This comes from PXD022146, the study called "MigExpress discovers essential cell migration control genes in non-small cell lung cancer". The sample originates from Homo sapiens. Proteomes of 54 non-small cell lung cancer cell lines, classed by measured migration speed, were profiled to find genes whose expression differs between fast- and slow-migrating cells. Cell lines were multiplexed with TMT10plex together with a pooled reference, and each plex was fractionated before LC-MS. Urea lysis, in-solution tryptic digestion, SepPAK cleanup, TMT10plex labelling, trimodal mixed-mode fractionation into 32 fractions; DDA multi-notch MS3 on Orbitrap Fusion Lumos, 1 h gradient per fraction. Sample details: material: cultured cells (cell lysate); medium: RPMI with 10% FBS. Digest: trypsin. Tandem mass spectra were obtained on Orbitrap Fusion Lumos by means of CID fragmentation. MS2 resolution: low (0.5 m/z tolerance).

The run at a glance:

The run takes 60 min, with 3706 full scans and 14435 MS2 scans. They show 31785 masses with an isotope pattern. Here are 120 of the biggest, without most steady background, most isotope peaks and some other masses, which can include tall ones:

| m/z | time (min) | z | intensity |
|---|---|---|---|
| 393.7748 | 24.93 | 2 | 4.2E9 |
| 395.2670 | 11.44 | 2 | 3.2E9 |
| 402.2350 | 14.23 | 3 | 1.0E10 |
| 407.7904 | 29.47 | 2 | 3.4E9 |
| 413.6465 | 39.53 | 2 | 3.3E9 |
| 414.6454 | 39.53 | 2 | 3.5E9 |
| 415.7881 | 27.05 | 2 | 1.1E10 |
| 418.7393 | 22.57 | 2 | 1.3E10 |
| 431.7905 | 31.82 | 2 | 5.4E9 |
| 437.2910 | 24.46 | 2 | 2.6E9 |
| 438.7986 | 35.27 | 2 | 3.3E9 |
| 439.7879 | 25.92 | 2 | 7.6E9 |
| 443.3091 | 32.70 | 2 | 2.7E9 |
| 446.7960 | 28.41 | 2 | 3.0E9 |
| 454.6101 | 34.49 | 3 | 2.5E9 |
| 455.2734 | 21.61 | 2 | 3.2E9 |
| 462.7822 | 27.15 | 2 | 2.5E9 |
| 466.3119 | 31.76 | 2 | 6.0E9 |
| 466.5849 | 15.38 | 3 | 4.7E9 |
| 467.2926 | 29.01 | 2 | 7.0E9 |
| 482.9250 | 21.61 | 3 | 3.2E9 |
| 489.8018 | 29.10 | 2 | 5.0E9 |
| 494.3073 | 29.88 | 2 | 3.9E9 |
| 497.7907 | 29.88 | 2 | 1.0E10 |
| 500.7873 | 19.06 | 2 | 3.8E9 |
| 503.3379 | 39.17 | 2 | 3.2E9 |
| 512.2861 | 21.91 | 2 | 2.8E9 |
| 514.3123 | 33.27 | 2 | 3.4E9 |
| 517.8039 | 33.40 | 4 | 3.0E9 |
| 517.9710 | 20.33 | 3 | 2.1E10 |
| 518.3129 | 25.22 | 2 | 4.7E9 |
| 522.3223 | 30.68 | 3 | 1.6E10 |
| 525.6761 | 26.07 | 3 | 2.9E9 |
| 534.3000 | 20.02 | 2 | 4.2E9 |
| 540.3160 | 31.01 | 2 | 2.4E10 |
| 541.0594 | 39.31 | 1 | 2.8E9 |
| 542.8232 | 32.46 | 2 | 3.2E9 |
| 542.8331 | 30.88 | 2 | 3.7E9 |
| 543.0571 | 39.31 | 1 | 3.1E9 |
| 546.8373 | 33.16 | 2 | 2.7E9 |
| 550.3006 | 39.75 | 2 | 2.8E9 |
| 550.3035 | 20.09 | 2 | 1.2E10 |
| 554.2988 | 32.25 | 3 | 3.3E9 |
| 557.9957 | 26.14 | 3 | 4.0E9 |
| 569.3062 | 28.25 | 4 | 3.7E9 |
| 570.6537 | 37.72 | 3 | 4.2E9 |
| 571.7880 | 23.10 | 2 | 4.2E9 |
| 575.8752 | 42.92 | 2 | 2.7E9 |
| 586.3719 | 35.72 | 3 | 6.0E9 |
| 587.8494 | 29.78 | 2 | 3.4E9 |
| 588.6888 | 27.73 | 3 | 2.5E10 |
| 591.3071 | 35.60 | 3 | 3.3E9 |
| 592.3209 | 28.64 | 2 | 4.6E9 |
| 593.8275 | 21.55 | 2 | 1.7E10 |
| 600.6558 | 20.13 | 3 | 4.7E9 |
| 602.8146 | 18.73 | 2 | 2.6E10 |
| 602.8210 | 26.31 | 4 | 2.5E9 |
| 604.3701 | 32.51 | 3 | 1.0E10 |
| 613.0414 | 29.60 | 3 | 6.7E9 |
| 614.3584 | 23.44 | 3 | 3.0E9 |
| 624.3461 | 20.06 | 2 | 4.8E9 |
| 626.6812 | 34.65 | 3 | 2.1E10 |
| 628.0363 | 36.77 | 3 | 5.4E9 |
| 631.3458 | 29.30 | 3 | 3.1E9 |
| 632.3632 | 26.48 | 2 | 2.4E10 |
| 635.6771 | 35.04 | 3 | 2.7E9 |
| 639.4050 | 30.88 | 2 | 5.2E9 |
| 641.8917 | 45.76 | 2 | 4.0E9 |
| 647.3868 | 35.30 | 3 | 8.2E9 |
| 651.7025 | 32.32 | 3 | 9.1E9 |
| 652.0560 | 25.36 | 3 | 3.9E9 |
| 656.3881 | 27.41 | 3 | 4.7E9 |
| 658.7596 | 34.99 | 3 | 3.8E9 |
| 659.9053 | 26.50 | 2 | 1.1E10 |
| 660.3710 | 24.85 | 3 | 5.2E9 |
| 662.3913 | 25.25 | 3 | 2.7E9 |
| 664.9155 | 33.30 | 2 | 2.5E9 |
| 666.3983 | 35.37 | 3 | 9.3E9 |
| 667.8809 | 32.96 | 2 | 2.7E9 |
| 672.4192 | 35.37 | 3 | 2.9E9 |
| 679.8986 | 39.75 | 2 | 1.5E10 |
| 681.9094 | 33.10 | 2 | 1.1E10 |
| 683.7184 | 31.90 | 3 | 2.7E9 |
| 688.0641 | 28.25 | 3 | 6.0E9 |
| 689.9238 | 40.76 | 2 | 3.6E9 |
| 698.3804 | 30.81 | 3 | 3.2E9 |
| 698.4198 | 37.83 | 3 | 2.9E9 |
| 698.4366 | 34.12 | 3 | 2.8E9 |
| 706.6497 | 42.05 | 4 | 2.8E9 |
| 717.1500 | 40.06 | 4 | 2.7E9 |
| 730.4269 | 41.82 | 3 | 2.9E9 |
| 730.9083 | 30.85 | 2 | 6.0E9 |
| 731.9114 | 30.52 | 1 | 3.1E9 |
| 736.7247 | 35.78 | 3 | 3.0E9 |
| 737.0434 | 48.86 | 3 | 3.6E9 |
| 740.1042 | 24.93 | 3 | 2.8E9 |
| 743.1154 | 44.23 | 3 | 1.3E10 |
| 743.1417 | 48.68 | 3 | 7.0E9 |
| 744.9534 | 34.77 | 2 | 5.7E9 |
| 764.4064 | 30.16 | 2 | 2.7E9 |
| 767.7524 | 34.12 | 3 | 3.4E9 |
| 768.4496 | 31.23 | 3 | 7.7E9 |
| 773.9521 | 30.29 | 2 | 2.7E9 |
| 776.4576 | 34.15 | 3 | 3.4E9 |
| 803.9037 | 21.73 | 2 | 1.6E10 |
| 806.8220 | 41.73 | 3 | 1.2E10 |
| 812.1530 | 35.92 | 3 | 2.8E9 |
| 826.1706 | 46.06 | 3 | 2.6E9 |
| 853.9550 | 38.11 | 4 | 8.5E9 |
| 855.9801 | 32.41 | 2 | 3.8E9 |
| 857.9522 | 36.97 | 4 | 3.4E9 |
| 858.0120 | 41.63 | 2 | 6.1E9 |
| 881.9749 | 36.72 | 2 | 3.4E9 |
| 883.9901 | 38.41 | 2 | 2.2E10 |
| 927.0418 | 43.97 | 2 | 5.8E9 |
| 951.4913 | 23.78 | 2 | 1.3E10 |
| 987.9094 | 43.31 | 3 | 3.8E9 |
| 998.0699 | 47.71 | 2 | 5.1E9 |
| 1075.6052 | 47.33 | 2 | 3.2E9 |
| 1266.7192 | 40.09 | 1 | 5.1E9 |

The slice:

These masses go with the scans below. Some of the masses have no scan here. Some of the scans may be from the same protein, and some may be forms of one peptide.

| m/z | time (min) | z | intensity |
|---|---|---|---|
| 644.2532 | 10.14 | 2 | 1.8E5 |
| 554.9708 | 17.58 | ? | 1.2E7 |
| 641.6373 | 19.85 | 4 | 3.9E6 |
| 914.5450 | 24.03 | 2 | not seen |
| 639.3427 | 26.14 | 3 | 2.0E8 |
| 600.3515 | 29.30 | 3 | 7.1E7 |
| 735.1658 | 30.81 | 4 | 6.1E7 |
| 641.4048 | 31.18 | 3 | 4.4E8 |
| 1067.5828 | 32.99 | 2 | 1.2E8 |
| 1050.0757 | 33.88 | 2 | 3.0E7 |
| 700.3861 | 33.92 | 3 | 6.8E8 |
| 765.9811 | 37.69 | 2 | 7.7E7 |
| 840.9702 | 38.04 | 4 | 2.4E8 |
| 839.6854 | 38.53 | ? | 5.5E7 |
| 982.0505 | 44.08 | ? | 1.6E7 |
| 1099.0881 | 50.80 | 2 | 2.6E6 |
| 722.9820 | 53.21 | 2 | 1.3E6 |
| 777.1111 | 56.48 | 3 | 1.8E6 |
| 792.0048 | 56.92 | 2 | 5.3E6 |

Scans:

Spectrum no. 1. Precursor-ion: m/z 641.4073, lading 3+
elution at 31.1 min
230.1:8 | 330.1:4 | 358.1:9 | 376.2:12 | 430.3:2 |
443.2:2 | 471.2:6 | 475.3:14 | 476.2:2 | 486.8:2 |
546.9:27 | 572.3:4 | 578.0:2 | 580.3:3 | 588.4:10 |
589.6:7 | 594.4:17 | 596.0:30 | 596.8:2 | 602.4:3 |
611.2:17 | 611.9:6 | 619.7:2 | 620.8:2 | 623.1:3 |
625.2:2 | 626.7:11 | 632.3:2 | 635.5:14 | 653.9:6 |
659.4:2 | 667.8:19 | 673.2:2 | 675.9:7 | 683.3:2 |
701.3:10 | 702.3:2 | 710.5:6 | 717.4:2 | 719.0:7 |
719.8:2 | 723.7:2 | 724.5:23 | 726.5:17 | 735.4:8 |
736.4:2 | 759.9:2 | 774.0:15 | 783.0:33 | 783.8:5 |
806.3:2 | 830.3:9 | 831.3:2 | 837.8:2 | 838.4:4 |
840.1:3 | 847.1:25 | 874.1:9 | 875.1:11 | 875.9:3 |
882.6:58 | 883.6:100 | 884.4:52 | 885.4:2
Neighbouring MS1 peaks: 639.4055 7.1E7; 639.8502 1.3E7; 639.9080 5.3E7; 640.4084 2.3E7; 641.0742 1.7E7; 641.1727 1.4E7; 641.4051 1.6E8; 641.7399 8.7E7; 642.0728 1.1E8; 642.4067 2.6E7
Suggested sequence: [TMT6plex]-QLTEEK[TMT6plex]FIVK[TMT6plex]
ID confidence: very strong
Other possibilities: n/a
From: 26S proteasome regulatory subunit 10B (PSMC6, P62333)
Annotated peaks:
376.2,y1
475.3,y2
588.4,y3
735.4,y4
546.9,y5 2+
611.2,y6 2+
675.9,y7 2+
726.5,y8 2+
783.0,y9 2+
358.1,b1
471.2,b2
572.3,b3
701.3,b4
830.3,b5
594.4,b6 2+
667.8,b7 2+
724.5,b8 2+
330.1,a1
774.0,b9 2+ or y9-H2O 2+
635.5,precursor-H2O 3+
476.2,y2 iso1
702.3,b4 iso1
736.4,y4 iso1
831.3,b5 iso1

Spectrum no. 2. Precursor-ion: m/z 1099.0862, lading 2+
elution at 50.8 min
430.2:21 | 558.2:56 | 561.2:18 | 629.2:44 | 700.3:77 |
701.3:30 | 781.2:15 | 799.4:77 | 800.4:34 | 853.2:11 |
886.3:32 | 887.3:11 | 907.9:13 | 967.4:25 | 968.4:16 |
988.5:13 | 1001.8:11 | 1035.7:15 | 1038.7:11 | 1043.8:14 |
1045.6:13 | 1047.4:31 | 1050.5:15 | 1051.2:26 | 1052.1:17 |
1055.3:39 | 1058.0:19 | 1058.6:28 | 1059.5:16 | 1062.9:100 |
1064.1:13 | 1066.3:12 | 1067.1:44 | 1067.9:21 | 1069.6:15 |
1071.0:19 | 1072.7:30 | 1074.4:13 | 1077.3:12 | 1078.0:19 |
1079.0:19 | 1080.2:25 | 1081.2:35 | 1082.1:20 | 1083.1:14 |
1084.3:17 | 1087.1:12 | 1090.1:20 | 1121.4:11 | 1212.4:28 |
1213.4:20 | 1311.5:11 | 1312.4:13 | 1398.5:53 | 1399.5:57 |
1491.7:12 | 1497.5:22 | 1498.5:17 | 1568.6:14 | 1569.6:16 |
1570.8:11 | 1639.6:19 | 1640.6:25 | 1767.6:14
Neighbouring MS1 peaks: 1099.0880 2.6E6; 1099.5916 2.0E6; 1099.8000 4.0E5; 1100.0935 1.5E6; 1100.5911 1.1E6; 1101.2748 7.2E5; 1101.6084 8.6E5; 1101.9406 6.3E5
Suggested sequence: [TMT6plex]-SIQAAVSVDPFYEMLAAR
ID confidence: very strong
Other possibilities: n/a
From: Cytohesin-2 (CYTH2, Q99418)
Annotated peaks:
561.2,y5
853.2,y7
1212.4,y10
1311.5,y11
1398.5,y12
1497.5,y13
1568.6,y14
1639.6,y15
558.2,b3
629.2,b4
700.3,b5
799.4,b6
886.3,b7
967.4,b8-H2O
430.2,y4 or b2
1767.6,y16 or b14
1090.1,precursor-H2O 2+
701.3,b5 iso1
800.4,b6 iso1
887.3,b7 iso1
1213.4,y10 iso1
1399.5,y12 iso1
1498.5,y13 iso1
1569.6,y14 iso1

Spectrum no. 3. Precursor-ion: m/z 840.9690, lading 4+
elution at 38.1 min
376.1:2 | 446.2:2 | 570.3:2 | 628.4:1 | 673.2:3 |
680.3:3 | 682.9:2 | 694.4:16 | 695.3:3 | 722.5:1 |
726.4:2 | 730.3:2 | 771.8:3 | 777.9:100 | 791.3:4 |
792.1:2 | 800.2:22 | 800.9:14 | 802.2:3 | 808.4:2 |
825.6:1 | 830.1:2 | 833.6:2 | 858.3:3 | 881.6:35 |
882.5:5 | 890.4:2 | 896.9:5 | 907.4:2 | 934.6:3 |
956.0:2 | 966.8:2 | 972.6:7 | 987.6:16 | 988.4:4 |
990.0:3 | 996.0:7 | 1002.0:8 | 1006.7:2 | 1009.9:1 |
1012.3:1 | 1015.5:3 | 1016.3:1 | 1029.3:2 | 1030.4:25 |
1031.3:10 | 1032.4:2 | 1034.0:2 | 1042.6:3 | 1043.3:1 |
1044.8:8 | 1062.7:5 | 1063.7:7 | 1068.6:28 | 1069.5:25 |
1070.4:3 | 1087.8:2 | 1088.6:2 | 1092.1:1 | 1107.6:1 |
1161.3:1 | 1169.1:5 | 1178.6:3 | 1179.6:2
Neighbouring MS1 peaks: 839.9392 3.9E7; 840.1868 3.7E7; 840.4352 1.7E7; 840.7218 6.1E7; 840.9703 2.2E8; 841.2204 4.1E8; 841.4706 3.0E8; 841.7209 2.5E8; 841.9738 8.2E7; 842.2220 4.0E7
Suggested sequence: [TMT6plex]-SENLGQGDK[TMT6plex]PDYFSSVATVVYLRK[TMT6plex]
ID confidence: very strong
Other possibilities: n/a
From: Replication protein A 70 kDa DNA-binding subunit (RPA1, P27694)
Annotated peaks:
376.1,y1
907.4,y5
800.2,y12 2+
881.6,y13 2+
987.6,y15 2+
777.9,y16 3+
446.2,b2
673.2,b4
858.3,b6
1030.4,b8
694.4,b9 2+
800.9,b11 2+
1042.6,b15 2+
1031.3,b8 iso1

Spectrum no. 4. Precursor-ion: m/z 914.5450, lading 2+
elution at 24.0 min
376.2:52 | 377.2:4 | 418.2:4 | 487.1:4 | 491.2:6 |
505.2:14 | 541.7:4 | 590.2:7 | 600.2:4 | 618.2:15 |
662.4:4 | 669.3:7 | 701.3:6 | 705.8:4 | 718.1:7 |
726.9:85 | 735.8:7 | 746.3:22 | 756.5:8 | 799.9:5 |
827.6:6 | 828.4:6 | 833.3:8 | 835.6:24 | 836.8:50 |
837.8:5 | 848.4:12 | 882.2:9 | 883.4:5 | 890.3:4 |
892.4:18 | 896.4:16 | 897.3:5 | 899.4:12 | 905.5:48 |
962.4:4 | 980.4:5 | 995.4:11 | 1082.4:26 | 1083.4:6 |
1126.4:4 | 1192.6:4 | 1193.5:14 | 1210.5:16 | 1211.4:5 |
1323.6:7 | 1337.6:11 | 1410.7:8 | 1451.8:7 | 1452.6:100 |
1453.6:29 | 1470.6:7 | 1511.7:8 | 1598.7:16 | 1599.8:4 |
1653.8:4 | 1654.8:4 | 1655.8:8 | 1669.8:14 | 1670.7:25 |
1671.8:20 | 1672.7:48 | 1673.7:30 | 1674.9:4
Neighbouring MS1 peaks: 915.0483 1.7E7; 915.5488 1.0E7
Suggested sequence: [TMT6plex]-STSIQSFK[TMT6plex]DK[TMT6plex]
ID confidence: very strong
Other possibilities: n/a
From: Plastin-3 (PLS3, P13797)
Annotated peaks:
376.2,y1
491.2,y2
848.4,y3
995.4,y4
1082.4,y5
541.7,y5 2+
1210.5,y6
1323.6,y7
662.4,y7 2+
1410.7,y8
705.8,y8 2+
1511.7,y9
756.5,y9 2+
418.2,b2
505.2,b3
618.2,b4
746.3,b5
833.3,b6
980.4,b7
1337.6,b8
669.3,b8 2+
1452.6,b9
726.9,b9 2+
1192.6,y6-H2O
1193.5,y6-NH3
487.1,b3-H2O
600.2,b4-H2O
962.4,b7-H2O
590.2,a4
905.5,precursor-H2O 2+
377.2,y1 iso1
1083.4,y5 iso1
1211.4,y6 iso1
1453.6,b9 iso1

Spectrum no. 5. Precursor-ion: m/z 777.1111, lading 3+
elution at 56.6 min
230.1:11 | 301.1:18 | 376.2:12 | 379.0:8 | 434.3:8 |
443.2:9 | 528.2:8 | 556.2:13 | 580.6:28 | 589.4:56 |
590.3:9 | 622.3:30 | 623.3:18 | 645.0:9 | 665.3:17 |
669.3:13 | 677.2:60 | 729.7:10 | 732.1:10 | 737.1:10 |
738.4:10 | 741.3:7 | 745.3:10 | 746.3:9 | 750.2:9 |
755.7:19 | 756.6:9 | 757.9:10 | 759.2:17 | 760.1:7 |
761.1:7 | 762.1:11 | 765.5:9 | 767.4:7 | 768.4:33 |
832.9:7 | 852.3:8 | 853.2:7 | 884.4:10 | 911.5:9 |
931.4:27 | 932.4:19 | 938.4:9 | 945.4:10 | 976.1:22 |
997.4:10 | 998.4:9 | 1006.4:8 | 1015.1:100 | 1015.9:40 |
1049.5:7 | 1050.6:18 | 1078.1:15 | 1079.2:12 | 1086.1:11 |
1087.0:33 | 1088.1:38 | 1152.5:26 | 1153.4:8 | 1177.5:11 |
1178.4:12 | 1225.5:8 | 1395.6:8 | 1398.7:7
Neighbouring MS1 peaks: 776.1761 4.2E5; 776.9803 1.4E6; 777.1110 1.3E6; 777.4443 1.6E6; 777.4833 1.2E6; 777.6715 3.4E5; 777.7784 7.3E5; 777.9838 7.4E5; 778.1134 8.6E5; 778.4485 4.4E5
Suggested sequence: [TMT6plex]-APPAVMAAVDQALK[TMT6plex]EFGR
ID confidence: very strong
Other possibilities: n/a
From: Peroxisomal 2,4-dienoyl-CoA reductase [(3E)-enoyl-CoA-producing] (DECR2, Q9NUI1)
Annotated peaks:
379.0,y3
1177.5,y8
589.4,y8 2+
732.1,y11 2+
767.4,y12 2+
832.9,y13 2+
645.0,y16 3+
1015.1,y17 2+
677.2,y17 3+
301.1,b1
665.3,b5
938.4,b8
1152.5,b10
911.5,b14 2+
976.1,b15 2+
1078.1,b17 2+
768.4,a6
1153.4,b10 iso1

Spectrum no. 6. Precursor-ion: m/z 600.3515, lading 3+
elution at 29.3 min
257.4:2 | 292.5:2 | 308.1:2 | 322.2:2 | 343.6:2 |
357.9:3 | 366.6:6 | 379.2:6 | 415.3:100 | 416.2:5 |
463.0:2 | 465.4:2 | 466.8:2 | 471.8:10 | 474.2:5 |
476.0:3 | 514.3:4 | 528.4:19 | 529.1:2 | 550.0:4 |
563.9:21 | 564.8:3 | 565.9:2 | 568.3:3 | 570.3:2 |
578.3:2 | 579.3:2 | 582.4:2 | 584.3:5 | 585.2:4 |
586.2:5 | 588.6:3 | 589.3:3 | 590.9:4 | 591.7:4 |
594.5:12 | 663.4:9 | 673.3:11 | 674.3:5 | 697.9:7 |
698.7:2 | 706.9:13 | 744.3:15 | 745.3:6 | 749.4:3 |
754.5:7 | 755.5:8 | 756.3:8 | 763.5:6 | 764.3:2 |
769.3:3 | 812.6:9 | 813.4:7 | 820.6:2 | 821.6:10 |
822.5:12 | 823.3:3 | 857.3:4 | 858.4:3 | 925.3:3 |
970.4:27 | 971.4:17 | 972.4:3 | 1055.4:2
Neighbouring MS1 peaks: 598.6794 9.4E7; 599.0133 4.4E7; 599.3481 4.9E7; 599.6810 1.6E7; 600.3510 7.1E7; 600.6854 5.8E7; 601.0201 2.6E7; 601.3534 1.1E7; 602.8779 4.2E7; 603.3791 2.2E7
Suggested sequence: [TMT6plex]-QREADLLAAQSLVR
ID confidence: very strong
Other possibilities: n/a
From: Huntingtin-interacting protein 1-related protein (HIP1R, O75146)
Annotated peaks:
474.2,y4
673.3,y6
744.3,y7
857.3,y8
970.4,y9
514.3,b2
415.3,b5 2+
471.8,b6 2+
528.4,b7 2+
563.9,b8 2+
663.4,b10 2+
706.9,b11 2+
763.5,b12 2+
584.3,y5-H2O
594.5,precursor-H2O 3+
674.3,y6 iso1
745.3,y7 iso1
971.4,y9 iso1

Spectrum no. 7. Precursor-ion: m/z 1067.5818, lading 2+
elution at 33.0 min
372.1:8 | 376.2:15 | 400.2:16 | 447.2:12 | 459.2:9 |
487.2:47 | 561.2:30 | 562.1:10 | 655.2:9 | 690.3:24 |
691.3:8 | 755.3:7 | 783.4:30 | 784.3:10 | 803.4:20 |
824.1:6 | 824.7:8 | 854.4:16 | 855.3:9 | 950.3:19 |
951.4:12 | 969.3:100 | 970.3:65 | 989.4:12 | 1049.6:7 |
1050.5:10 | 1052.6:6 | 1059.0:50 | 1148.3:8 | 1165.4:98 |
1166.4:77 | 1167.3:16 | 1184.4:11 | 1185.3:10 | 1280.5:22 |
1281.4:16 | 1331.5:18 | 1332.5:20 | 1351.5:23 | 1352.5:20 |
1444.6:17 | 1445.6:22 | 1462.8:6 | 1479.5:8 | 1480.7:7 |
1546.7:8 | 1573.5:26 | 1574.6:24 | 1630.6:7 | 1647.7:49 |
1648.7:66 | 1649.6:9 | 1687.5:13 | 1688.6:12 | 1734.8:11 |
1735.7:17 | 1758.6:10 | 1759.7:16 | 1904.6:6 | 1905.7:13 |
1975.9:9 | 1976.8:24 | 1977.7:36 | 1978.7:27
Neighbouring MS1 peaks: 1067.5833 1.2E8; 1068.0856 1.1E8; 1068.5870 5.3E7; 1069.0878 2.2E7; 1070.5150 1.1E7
Suggested sequence: [TMT6plex]-GLSPAQADSQFLENAK[TMT6plex]
ID confidence: very strong
Other possibilities: n/a
From: Band 4.1-like protein 2 (EPB41L2, O43491)
Annotated peaks:
376.2,y1
447.2,y2
561.2,y3
690.3,y4
803.4,y5
950.3,y6
1165.4,y8
1280.5,y9
1351.5,y10
1479.5,y11
1647.7,y13
824.7,y13 2+
1734.8,y14
400.2,b2
487.2,b3
655.2,b5
783.4,b6
854.4,b7
969.3,b8
1184.4,b10
1331.5,b11
1444.6,b12
1573.5,b13
1758.6,b15
1148.3,y8-NH3
1630.6,y13-NH3
372.1,a2
459.2,a3
755.3,a6
562.1,y3 iso1
691.3,y4 iso1
784.3,b6 iso1
855.3,b7 iso1
951.4,y6 iso1
970.3,b8 iso1
1166.4,y8 iso1
1185.3,b10 iso1
1281.4,y9 iso1
1352.5,y10 iso1
1480.7,y11 iso1
1574.6,b13 iso1

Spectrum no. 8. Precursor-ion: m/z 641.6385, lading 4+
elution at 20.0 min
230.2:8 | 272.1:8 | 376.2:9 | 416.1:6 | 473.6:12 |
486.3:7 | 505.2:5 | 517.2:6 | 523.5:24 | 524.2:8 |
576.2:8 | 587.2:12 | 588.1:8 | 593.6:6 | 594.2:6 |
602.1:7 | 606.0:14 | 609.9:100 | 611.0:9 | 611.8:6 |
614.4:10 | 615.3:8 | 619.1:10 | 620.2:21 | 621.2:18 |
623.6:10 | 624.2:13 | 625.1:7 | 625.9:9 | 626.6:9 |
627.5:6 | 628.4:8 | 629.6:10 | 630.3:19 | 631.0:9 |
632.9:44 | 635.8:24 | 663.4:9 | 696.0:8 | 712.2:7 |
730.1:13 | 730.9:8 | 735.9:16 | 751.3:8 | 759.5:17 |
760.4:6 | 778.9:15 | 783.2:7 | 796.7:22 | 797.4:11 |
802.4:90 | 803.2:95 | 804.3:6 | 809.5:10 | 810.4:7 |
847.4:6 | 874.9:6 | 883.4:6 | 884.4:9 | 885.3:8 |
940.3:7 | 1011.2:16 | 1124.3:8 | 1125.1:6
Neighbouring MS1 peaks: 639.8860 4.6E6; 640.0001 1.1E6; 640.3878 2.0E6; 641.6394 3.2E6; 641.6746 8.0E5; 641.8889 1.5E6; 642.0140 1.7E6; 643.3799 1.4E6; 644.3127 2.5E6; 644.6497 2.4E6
Suggested sequence: [TMT6plex]-ETK[TMT6plex]EVQTNELK[TMT6plex]AEK[TMT6plex]
ID confidence: very strong
Other possibilities: n/a
From: Band 4.1-like protein 2 (EPB41L2, O43491)
Annotated peaks:
376.2,y1
505.2,y2
576.2,y3
696.0,y8 2+
809.5,y10 2+
735.9,y13 3+
523.5,b5 2+
759.5,b9 2+

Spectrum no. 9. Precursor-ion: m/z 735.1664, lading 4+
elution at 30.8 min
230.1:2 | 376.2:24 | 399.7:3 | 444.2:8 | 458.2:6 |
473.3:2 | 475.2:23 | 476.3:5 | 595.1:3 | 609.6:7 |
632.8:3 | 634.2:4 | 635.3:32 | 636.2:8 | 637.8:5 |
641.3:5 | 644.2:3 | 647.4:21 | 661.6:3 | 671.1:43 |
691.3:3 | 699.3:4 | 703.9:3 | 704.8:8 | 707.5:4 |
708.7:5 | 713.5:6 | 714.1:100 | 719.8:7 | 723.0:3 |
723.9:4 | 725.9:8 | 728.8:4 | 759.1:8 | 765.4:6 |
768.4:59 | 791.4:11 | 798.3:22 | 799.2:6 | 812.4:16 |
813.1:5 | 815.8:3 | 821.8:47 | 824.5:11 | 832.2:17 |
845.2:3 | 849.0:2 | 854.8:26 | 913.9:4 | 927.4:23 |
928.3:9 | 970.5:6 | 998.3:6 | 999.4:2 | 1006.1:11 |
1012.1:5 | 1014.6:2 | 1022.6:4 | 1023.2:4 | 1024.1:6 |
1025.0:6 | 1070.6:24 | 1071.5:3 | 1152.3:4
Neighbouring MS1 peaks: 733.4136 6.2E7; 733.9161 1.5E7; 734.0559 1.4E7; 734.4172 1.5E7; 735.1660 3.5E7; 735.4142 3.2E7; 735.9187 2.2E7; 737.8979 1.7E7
Suggested sequence: [TMT6plex]-VDAERDGVK[TMT6plex]VPTTLAEYC[Carbamidomethyl]VK[TMT6plex]
ID confidence: very strong
Other possibilities: n/a
From: Ubiquitin-conjugating enzyme E2 R1 (CDC34, P49427)
Annotated peaks:
376.2,y1
475.2,y2
635.3,y3
798.3,y4
927.4,y5
998.3,y6
1012.1,y14 2+
832.2,y18 3+
444.2,b2
644.2,b4
813.1,b11 2+
913.9,b13 2+
970.5,b14 2+
647.4,b14 3+
1006.1,b15 2+
671.1,b15 3+
1070.6,b16 2+
714.1,b16 3+
768.4,b17 3+
821.8,b18 3+
476.3,y2 iso1
636.2,y3 iso1
799.2,y4 iso1
928.3,y5 iso1
999.4,y6 iso1

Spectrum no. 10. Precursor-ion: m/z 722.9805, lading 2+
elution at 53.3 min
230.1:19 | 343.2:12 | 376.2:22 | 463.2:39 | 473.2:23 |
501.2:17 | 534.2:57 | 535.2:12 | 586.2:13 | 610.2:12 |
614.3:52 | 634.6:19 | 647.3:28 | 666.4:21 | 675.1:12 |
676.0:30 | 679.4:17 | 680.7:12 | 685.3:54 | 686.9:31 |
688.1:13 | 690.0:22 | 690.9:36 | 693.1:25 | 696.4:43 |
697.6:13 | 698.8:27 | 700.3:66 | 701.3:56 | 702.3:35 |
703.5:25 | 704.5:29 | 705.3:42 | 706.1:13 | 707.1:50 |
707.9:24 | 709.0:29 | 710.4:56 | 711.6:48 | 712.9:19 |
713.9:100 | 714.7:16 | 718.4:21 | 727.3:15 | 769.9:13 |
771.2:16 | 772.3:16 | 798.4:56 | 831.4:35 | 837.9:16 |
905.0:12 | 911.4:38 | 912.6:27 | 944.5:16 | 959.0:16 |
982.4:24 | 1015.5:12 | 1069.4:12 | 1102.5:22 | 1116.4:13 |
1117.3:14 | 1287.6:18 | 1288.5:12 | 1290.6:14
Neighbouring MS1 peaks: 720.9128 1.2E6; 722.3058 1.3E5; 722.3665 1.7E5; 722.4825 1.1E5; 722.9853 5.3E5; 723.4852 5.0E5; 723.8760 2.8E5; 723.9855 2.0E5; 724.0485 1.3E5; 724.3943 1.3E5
Suggested sequence: [TMT6plex]-LSALLALASK[TMT6plex]
ID confidence: very strong
Other possibilities: n/a
From: Large ribosomal subunit protein uL24m (MRPL24, Q96A35)
Annotated peaks:
376.2,y1
463.2,y2
534.2,y3
647.3,y4
718.4,y5
831.4,y6
944.5,y7
1015.5,y8
1102.5,y9
343.2,b1
501.2,b3
614.3,b4
727.3,b5
798.4,b6
911.4,b7
982.4,b8
1069.4,b9
473.2,a3
586.2,a4
713.9,precursor-H2O 2+
535.2,y3 iso1
912.6,b7 iso1

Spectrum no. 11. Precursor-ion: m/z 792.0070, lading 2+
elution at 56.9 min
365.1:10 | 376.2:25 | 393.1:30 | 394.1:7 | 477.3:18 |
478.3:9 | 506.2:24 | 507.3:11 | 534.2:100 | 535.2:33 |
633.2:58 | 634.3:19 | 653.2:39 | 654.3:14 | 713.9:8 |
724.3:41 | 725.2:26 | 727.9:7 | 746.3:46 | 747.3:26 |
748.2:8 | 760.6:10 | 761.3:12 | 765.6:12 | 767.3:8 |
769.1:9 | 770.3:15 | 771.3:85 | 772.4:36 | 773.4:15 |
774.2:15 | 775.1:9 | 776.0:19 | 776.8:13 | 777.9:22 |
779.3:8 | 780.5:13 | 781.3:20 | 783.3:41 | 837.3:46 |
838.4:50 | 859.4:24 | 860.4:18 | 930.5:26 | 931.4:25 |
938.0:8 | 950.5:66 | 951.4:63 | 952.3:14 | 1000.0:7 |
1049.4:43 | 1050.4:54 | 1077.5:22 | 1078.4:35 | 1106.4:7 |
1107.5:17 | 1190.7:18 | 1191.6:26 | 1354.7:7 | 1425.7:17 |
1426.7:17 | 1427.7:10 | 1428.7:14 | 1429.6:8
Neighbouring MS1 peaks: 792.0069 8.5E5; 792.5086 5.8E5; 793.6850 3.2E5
Suggested sequence: [TMT6plex]-YLFALLVGTK[TMT6plex]
ID confidence: very strong
Other possibilities: n/a
From: Ubiquitin carboxyl-terminal hydrolase 25 (USP25, Q9UHP3)
Annotated peaks:
376.2,y1
477.3,y2
534.2,y3
633.2,y4
746.3,y5
859.4,y6
930.5,y7
1077.5,y8
1190.7,y9
393.1,b1
506.2,b2
653.2,b3
724.3,b4
837.3,b5
950.5,b6
1049.4,b7
1106.4,b8
365.1,a1
783.3,precursor-H2O 2+
394.1,b1 iso1
507.3,b2 iso1
535.2,y3 iso1
634.3,y4 iso1
654.3,b3 iso1
747.3,y5 iso1

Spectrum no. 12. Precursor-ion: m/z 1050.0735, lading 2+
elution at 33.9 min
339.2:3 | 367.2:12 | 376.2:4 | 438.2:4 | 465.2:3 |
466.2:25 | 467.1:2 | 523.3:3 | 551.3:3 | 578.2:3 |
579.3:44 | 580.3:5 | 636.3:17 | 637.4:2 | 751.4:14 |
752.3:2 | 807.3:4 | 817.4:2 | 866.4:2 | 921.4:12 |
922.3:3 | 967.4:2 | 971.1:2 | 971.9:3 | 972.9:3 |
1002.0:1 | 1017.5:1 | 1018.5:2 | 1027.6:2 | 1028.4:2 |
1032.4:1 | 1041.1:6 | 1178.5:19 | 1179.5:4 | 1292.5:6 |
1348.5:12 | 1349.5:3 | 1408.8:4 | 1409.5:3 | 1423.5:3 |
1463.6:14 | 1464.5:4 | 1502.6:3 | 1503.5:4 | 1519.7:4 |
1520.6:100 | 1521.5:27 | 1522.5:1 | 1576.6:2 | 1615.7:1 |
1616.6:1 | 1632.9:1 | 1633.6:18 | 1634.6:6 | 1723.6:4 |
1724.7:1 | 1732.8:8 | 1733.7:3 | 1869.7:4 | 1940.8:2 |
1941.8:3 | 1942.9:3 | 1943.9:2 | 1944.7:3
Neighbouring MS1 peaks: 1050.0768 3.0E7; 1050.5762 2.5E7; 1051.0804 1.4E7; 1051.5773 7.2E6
Suggested sequence: [TMT6plex]-HVIPMNPNTDDLFK[TMT6plex]
ID confidence: very strong
Other possibilities: n/a
From: Plastin-3 (PLS3, P13797)
Annotated peaks:
376.2,y1
523.3,y2
636.3,y3
751.4,y4
866.4,y5
967.4,y6
1178.5,y8
1292.5,y9
1423.5,y10
1520.6,y11
1633.6,y12
1732.8,y13
367.2,b1
466.2,b2
579.3,b3
807.3,b5
921.4,b6
1018.5,b7
1348.5,b10
1463.6,b11
1576.6,b12
1723.6,b13
1502.6,y11-H2O
1503.5,y11-NH3
1615.7,y12-H2O
339.2,a1
438.2,a2
551.3,a3
1041.1,precursor-H2O 2+
467.1,b2 iso1
580.3,b3 iso1
637.4,y3 iso1
752.3,y4 iso1
922.3,b6 iso1
1179.5,y8 iso1
1349.5,b10 iso1
1464.5,b11 iso1
1521.5,y11 iso1
1634.6,y12 iso1
1724.7,b13 iso1
1733.7,y13 iso1

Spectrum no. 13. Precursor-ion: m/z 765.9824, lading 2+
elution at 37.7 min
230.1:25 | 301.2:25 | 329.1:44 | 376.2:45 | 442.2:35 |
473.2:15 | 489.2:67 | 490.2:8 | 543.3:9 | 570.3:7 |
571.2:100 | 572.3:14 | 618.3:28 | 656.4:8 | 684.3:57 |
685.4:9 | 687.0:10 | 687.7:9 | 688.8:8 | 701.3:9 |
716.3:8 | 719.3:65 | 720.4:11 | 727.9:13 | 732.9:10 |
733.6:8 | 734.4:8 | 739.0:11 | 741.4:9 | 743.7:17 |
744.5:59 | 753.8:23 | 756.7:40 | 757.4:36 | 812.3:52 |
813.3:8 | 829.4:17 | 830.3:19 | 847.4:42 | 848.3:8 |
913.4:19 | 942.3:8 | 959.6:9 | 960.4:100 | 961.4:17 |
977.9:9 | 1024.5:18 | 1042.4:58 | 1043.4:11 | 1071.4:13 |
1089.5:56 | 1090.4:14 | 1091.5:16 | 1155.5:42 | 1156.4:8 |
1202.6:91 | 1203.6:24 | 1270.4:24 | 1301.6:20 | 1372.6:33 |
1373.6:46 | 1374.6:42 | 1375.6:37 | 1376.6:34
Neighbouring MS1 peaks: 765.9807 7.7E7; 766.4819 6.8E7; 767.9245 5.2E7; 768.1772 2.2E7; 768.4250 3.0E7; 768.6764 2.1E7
Suggested sequence: [TMT6plex]-VLELQTELK[TMT6plex]
ID confidence: very strong
Other possibilities: n/a
From: Protein bicaudal D homolog 2 (BICD2, Q8TD16)
Annotated peaks:
376.2,y1
489.2,y2
618.3,y3
719.3,y4
847.4,y5
960.4,y6
1089.5,y7
1202.6,y8
329.1,b1
442.2,b2
571.2,b3
684.3,b4
812.3,b5
913.4,b6
1042.4,b7
1155.5,b8
701.3,y4-H2O
829.4,y5-H2O
830.3,y5-NH3
942.3,y6-H2O
1024.5,b7-H2O
543.3,a3
756.7,precursor-H2O 2+
490.2,y2 iso1
572.3,b3 iso1
685.4,b4 iso1
720.4,y4 iso1
813.3,b5 iso1
848.3,y5 iso1
961.4,y6 iso1
1043.4,b7 iso1
1090.4,y7 iso1
1156.4,b8 iso1
1203.6,y8 iso1

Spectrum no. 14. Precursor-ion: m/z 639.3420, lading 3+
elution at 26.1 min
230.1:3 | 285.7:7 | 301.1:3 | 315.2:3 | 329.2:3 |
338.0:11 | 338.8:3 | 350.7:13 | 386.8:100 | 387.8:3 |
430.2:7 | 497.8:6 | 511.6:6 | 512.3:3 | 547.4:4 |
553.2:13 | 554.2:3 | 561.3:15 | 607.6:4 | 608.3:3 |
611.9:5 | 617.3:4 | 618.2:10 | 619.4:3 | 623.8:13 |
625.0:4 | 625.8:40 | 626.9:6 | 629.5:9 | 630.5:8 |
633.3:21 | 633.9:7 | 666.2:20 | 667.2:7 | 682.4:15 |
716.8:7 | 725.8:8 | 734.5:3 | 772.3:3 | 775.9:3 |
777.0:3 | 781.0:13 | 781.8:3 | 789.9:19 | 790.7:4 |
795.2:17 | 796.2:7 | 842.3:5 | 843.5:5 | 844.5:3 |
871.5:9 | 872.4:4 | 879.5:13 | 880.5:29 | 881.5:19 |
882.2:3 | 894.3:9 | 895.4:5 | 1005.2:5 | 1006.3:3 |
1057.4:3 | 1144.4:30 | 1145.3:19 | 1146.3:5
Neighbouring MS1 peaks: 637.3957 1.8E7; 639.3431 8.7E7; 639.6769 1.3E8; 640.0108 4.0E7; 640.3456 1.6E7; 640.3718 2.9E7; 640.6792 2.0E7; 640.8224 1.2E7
Suggested sequence: [TMT6plex]-ALRSDSYVELSQYR
ID confidence: very strong
Other possibilities: n/a
From: Nuclear cap-binding protein subunit 2 (NCBP2, P52298)
Annotated peaks:
338.0,y2
553.2,y4
666.2,y5
795.2,y6
894.3,y7
1057.4,y8
1144.4,y9
301.1,b1
329.2,b4 2+
772.3,b5
386.8,b5 2+
430.2,b6 2+
511.6,b7 2+
561.3,b8 2+
625.8,b9 2+
682.4,b10 2+
725.8,b11 2+
789.9,b12 2+
871.5,b13 2+
842.3,b6-NH3
781.0,b12-H2O 2+
633.3,precursor-H2O 3+
554.2,y4 iso1
667.2,y5 iso1
796.2,y6 iso1
895.4,y7 iso1
1145.3,y9 iso1

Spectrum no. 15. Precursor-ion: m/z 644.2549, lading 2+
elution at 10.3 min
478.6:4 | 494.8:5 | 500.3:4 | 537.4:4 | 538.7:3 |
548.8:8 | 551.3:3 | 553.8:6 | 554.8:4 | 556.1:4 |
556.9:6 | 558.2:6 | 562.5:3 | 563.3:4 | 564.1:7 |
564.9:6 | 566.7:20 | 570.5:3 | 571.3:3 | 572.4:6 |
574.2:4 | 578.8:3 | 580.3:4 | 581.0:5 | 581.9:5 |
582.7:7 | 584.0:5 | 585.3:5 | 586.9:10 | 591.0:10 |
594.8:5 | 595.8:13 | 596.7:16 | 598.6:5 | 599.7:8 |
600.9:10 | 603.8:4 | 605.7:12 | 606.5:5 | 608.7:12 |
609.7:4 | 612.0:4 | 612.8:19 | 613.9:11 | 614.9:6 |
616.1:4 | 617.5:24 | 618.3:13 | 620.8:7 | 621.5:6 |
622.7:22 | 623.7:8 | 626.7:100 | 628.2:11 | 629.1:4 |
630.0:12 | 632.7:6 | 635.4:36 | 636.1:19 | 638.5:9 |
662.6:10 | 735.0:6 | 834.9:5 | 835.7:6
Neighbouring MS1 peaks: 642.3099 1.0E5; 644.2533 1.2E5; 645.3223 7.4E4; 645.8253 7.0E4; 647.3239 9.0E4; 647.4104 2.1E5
Suggested sequence: unidentified

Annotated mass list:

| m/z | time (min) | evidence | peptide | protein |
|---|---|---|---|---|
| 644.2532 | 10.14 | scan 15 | not assigned | - |
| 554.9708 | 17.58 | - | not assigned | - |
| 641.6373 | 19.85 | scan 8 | [TMT6plex]-ETK[TMT6plex]EVQTNELK[TMT6plex]AEK[TMT6plex] | EPB41L2 |
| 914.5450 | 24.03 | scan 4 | [TMT6plex]-STSIQSFK[TMT6plex]DK[TMT6plex] | PLS3 |
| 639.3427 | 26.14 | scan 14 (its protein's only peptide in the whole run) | [TMT6plex]-ALRSDSYVELSQYR | NCBP2 (rests on one peptide) |
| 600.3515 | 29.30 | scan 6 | [TMT6plex]-QREADLLAAQSLVR | HIP1R |
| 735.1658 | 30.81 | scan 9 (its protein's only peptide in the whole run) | [TMT6plex]-VDAERDGVK[TMT6plex]VPTTLAEYC[Carbamidomethyl]VK[TMT6plex] | CDC34 (rests on one peptide) |
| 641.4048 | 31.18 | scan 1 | [TMT6plex]-QLTEEK[TMT6plex]FIVK[TMT6plex] | PSMC6 |
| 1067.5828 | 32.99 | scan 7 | [TMT6plex]-GLSPAQADSQFLENAK[TMT6plex] | EPB41L2 |
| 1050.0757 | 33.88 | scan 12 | [TMT6plex]-HVIPMNPNTDDLFK[TMT6plex] | PLS3 |
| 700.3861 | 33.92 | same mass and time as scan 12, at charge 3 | [TMT6plex]-HVIPMNPNTDDLFK[TMT6plex] | PLS3 |
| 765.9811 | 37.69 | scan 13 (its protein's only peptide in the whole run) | [TMT6plex]-VLELQTELK[TMT6plex] | BICD2 (rests on one peptide) |
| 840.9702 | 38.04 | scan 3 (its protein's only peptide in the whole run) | [TMT6plex]-SENLGQGDK[TMT6plex]PDYFSSVATVVYLRK[TMT6plex] | RPA1 (rests on one peptide) |
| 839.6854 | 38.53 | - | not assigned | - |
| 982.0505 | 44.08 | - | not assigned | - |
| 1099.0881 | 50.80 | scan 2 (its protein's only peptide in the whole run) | [TMT6plex]-SIQAAVSVDPFYEMLAAR | CYTH2 (rests on one peptide) |
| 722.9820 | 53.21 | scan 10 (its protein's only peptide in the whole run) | [TMT6plex]-LSALLALASK[TMT6plex] | MRPL24 (rests on one peptide) |
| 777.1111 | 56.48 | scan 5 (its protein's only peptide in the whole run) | [TMT6plex]-APPAVMAAVDQALK[TMT6plex]EFGR | DECR2 (rests on one peptide) |
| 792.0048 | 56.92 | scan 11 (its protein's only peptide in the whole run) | [TMT6plex]-YLFALLVGTK[TMT6plex] | USP25 (rests on one peptide) |

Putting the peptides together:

- Scans 4 and 12: 2 peptides of Plastin-3 (PLS3, P13797). These scans cover residues 145-158 and 538-547 of its 630 residues.
- Scans 7 and 8: 2 peptides of Band 4.1-like protein 2 (EPB41L2, O43491). These scans cover residues 193-206 and 384-399 of its 1005 residues.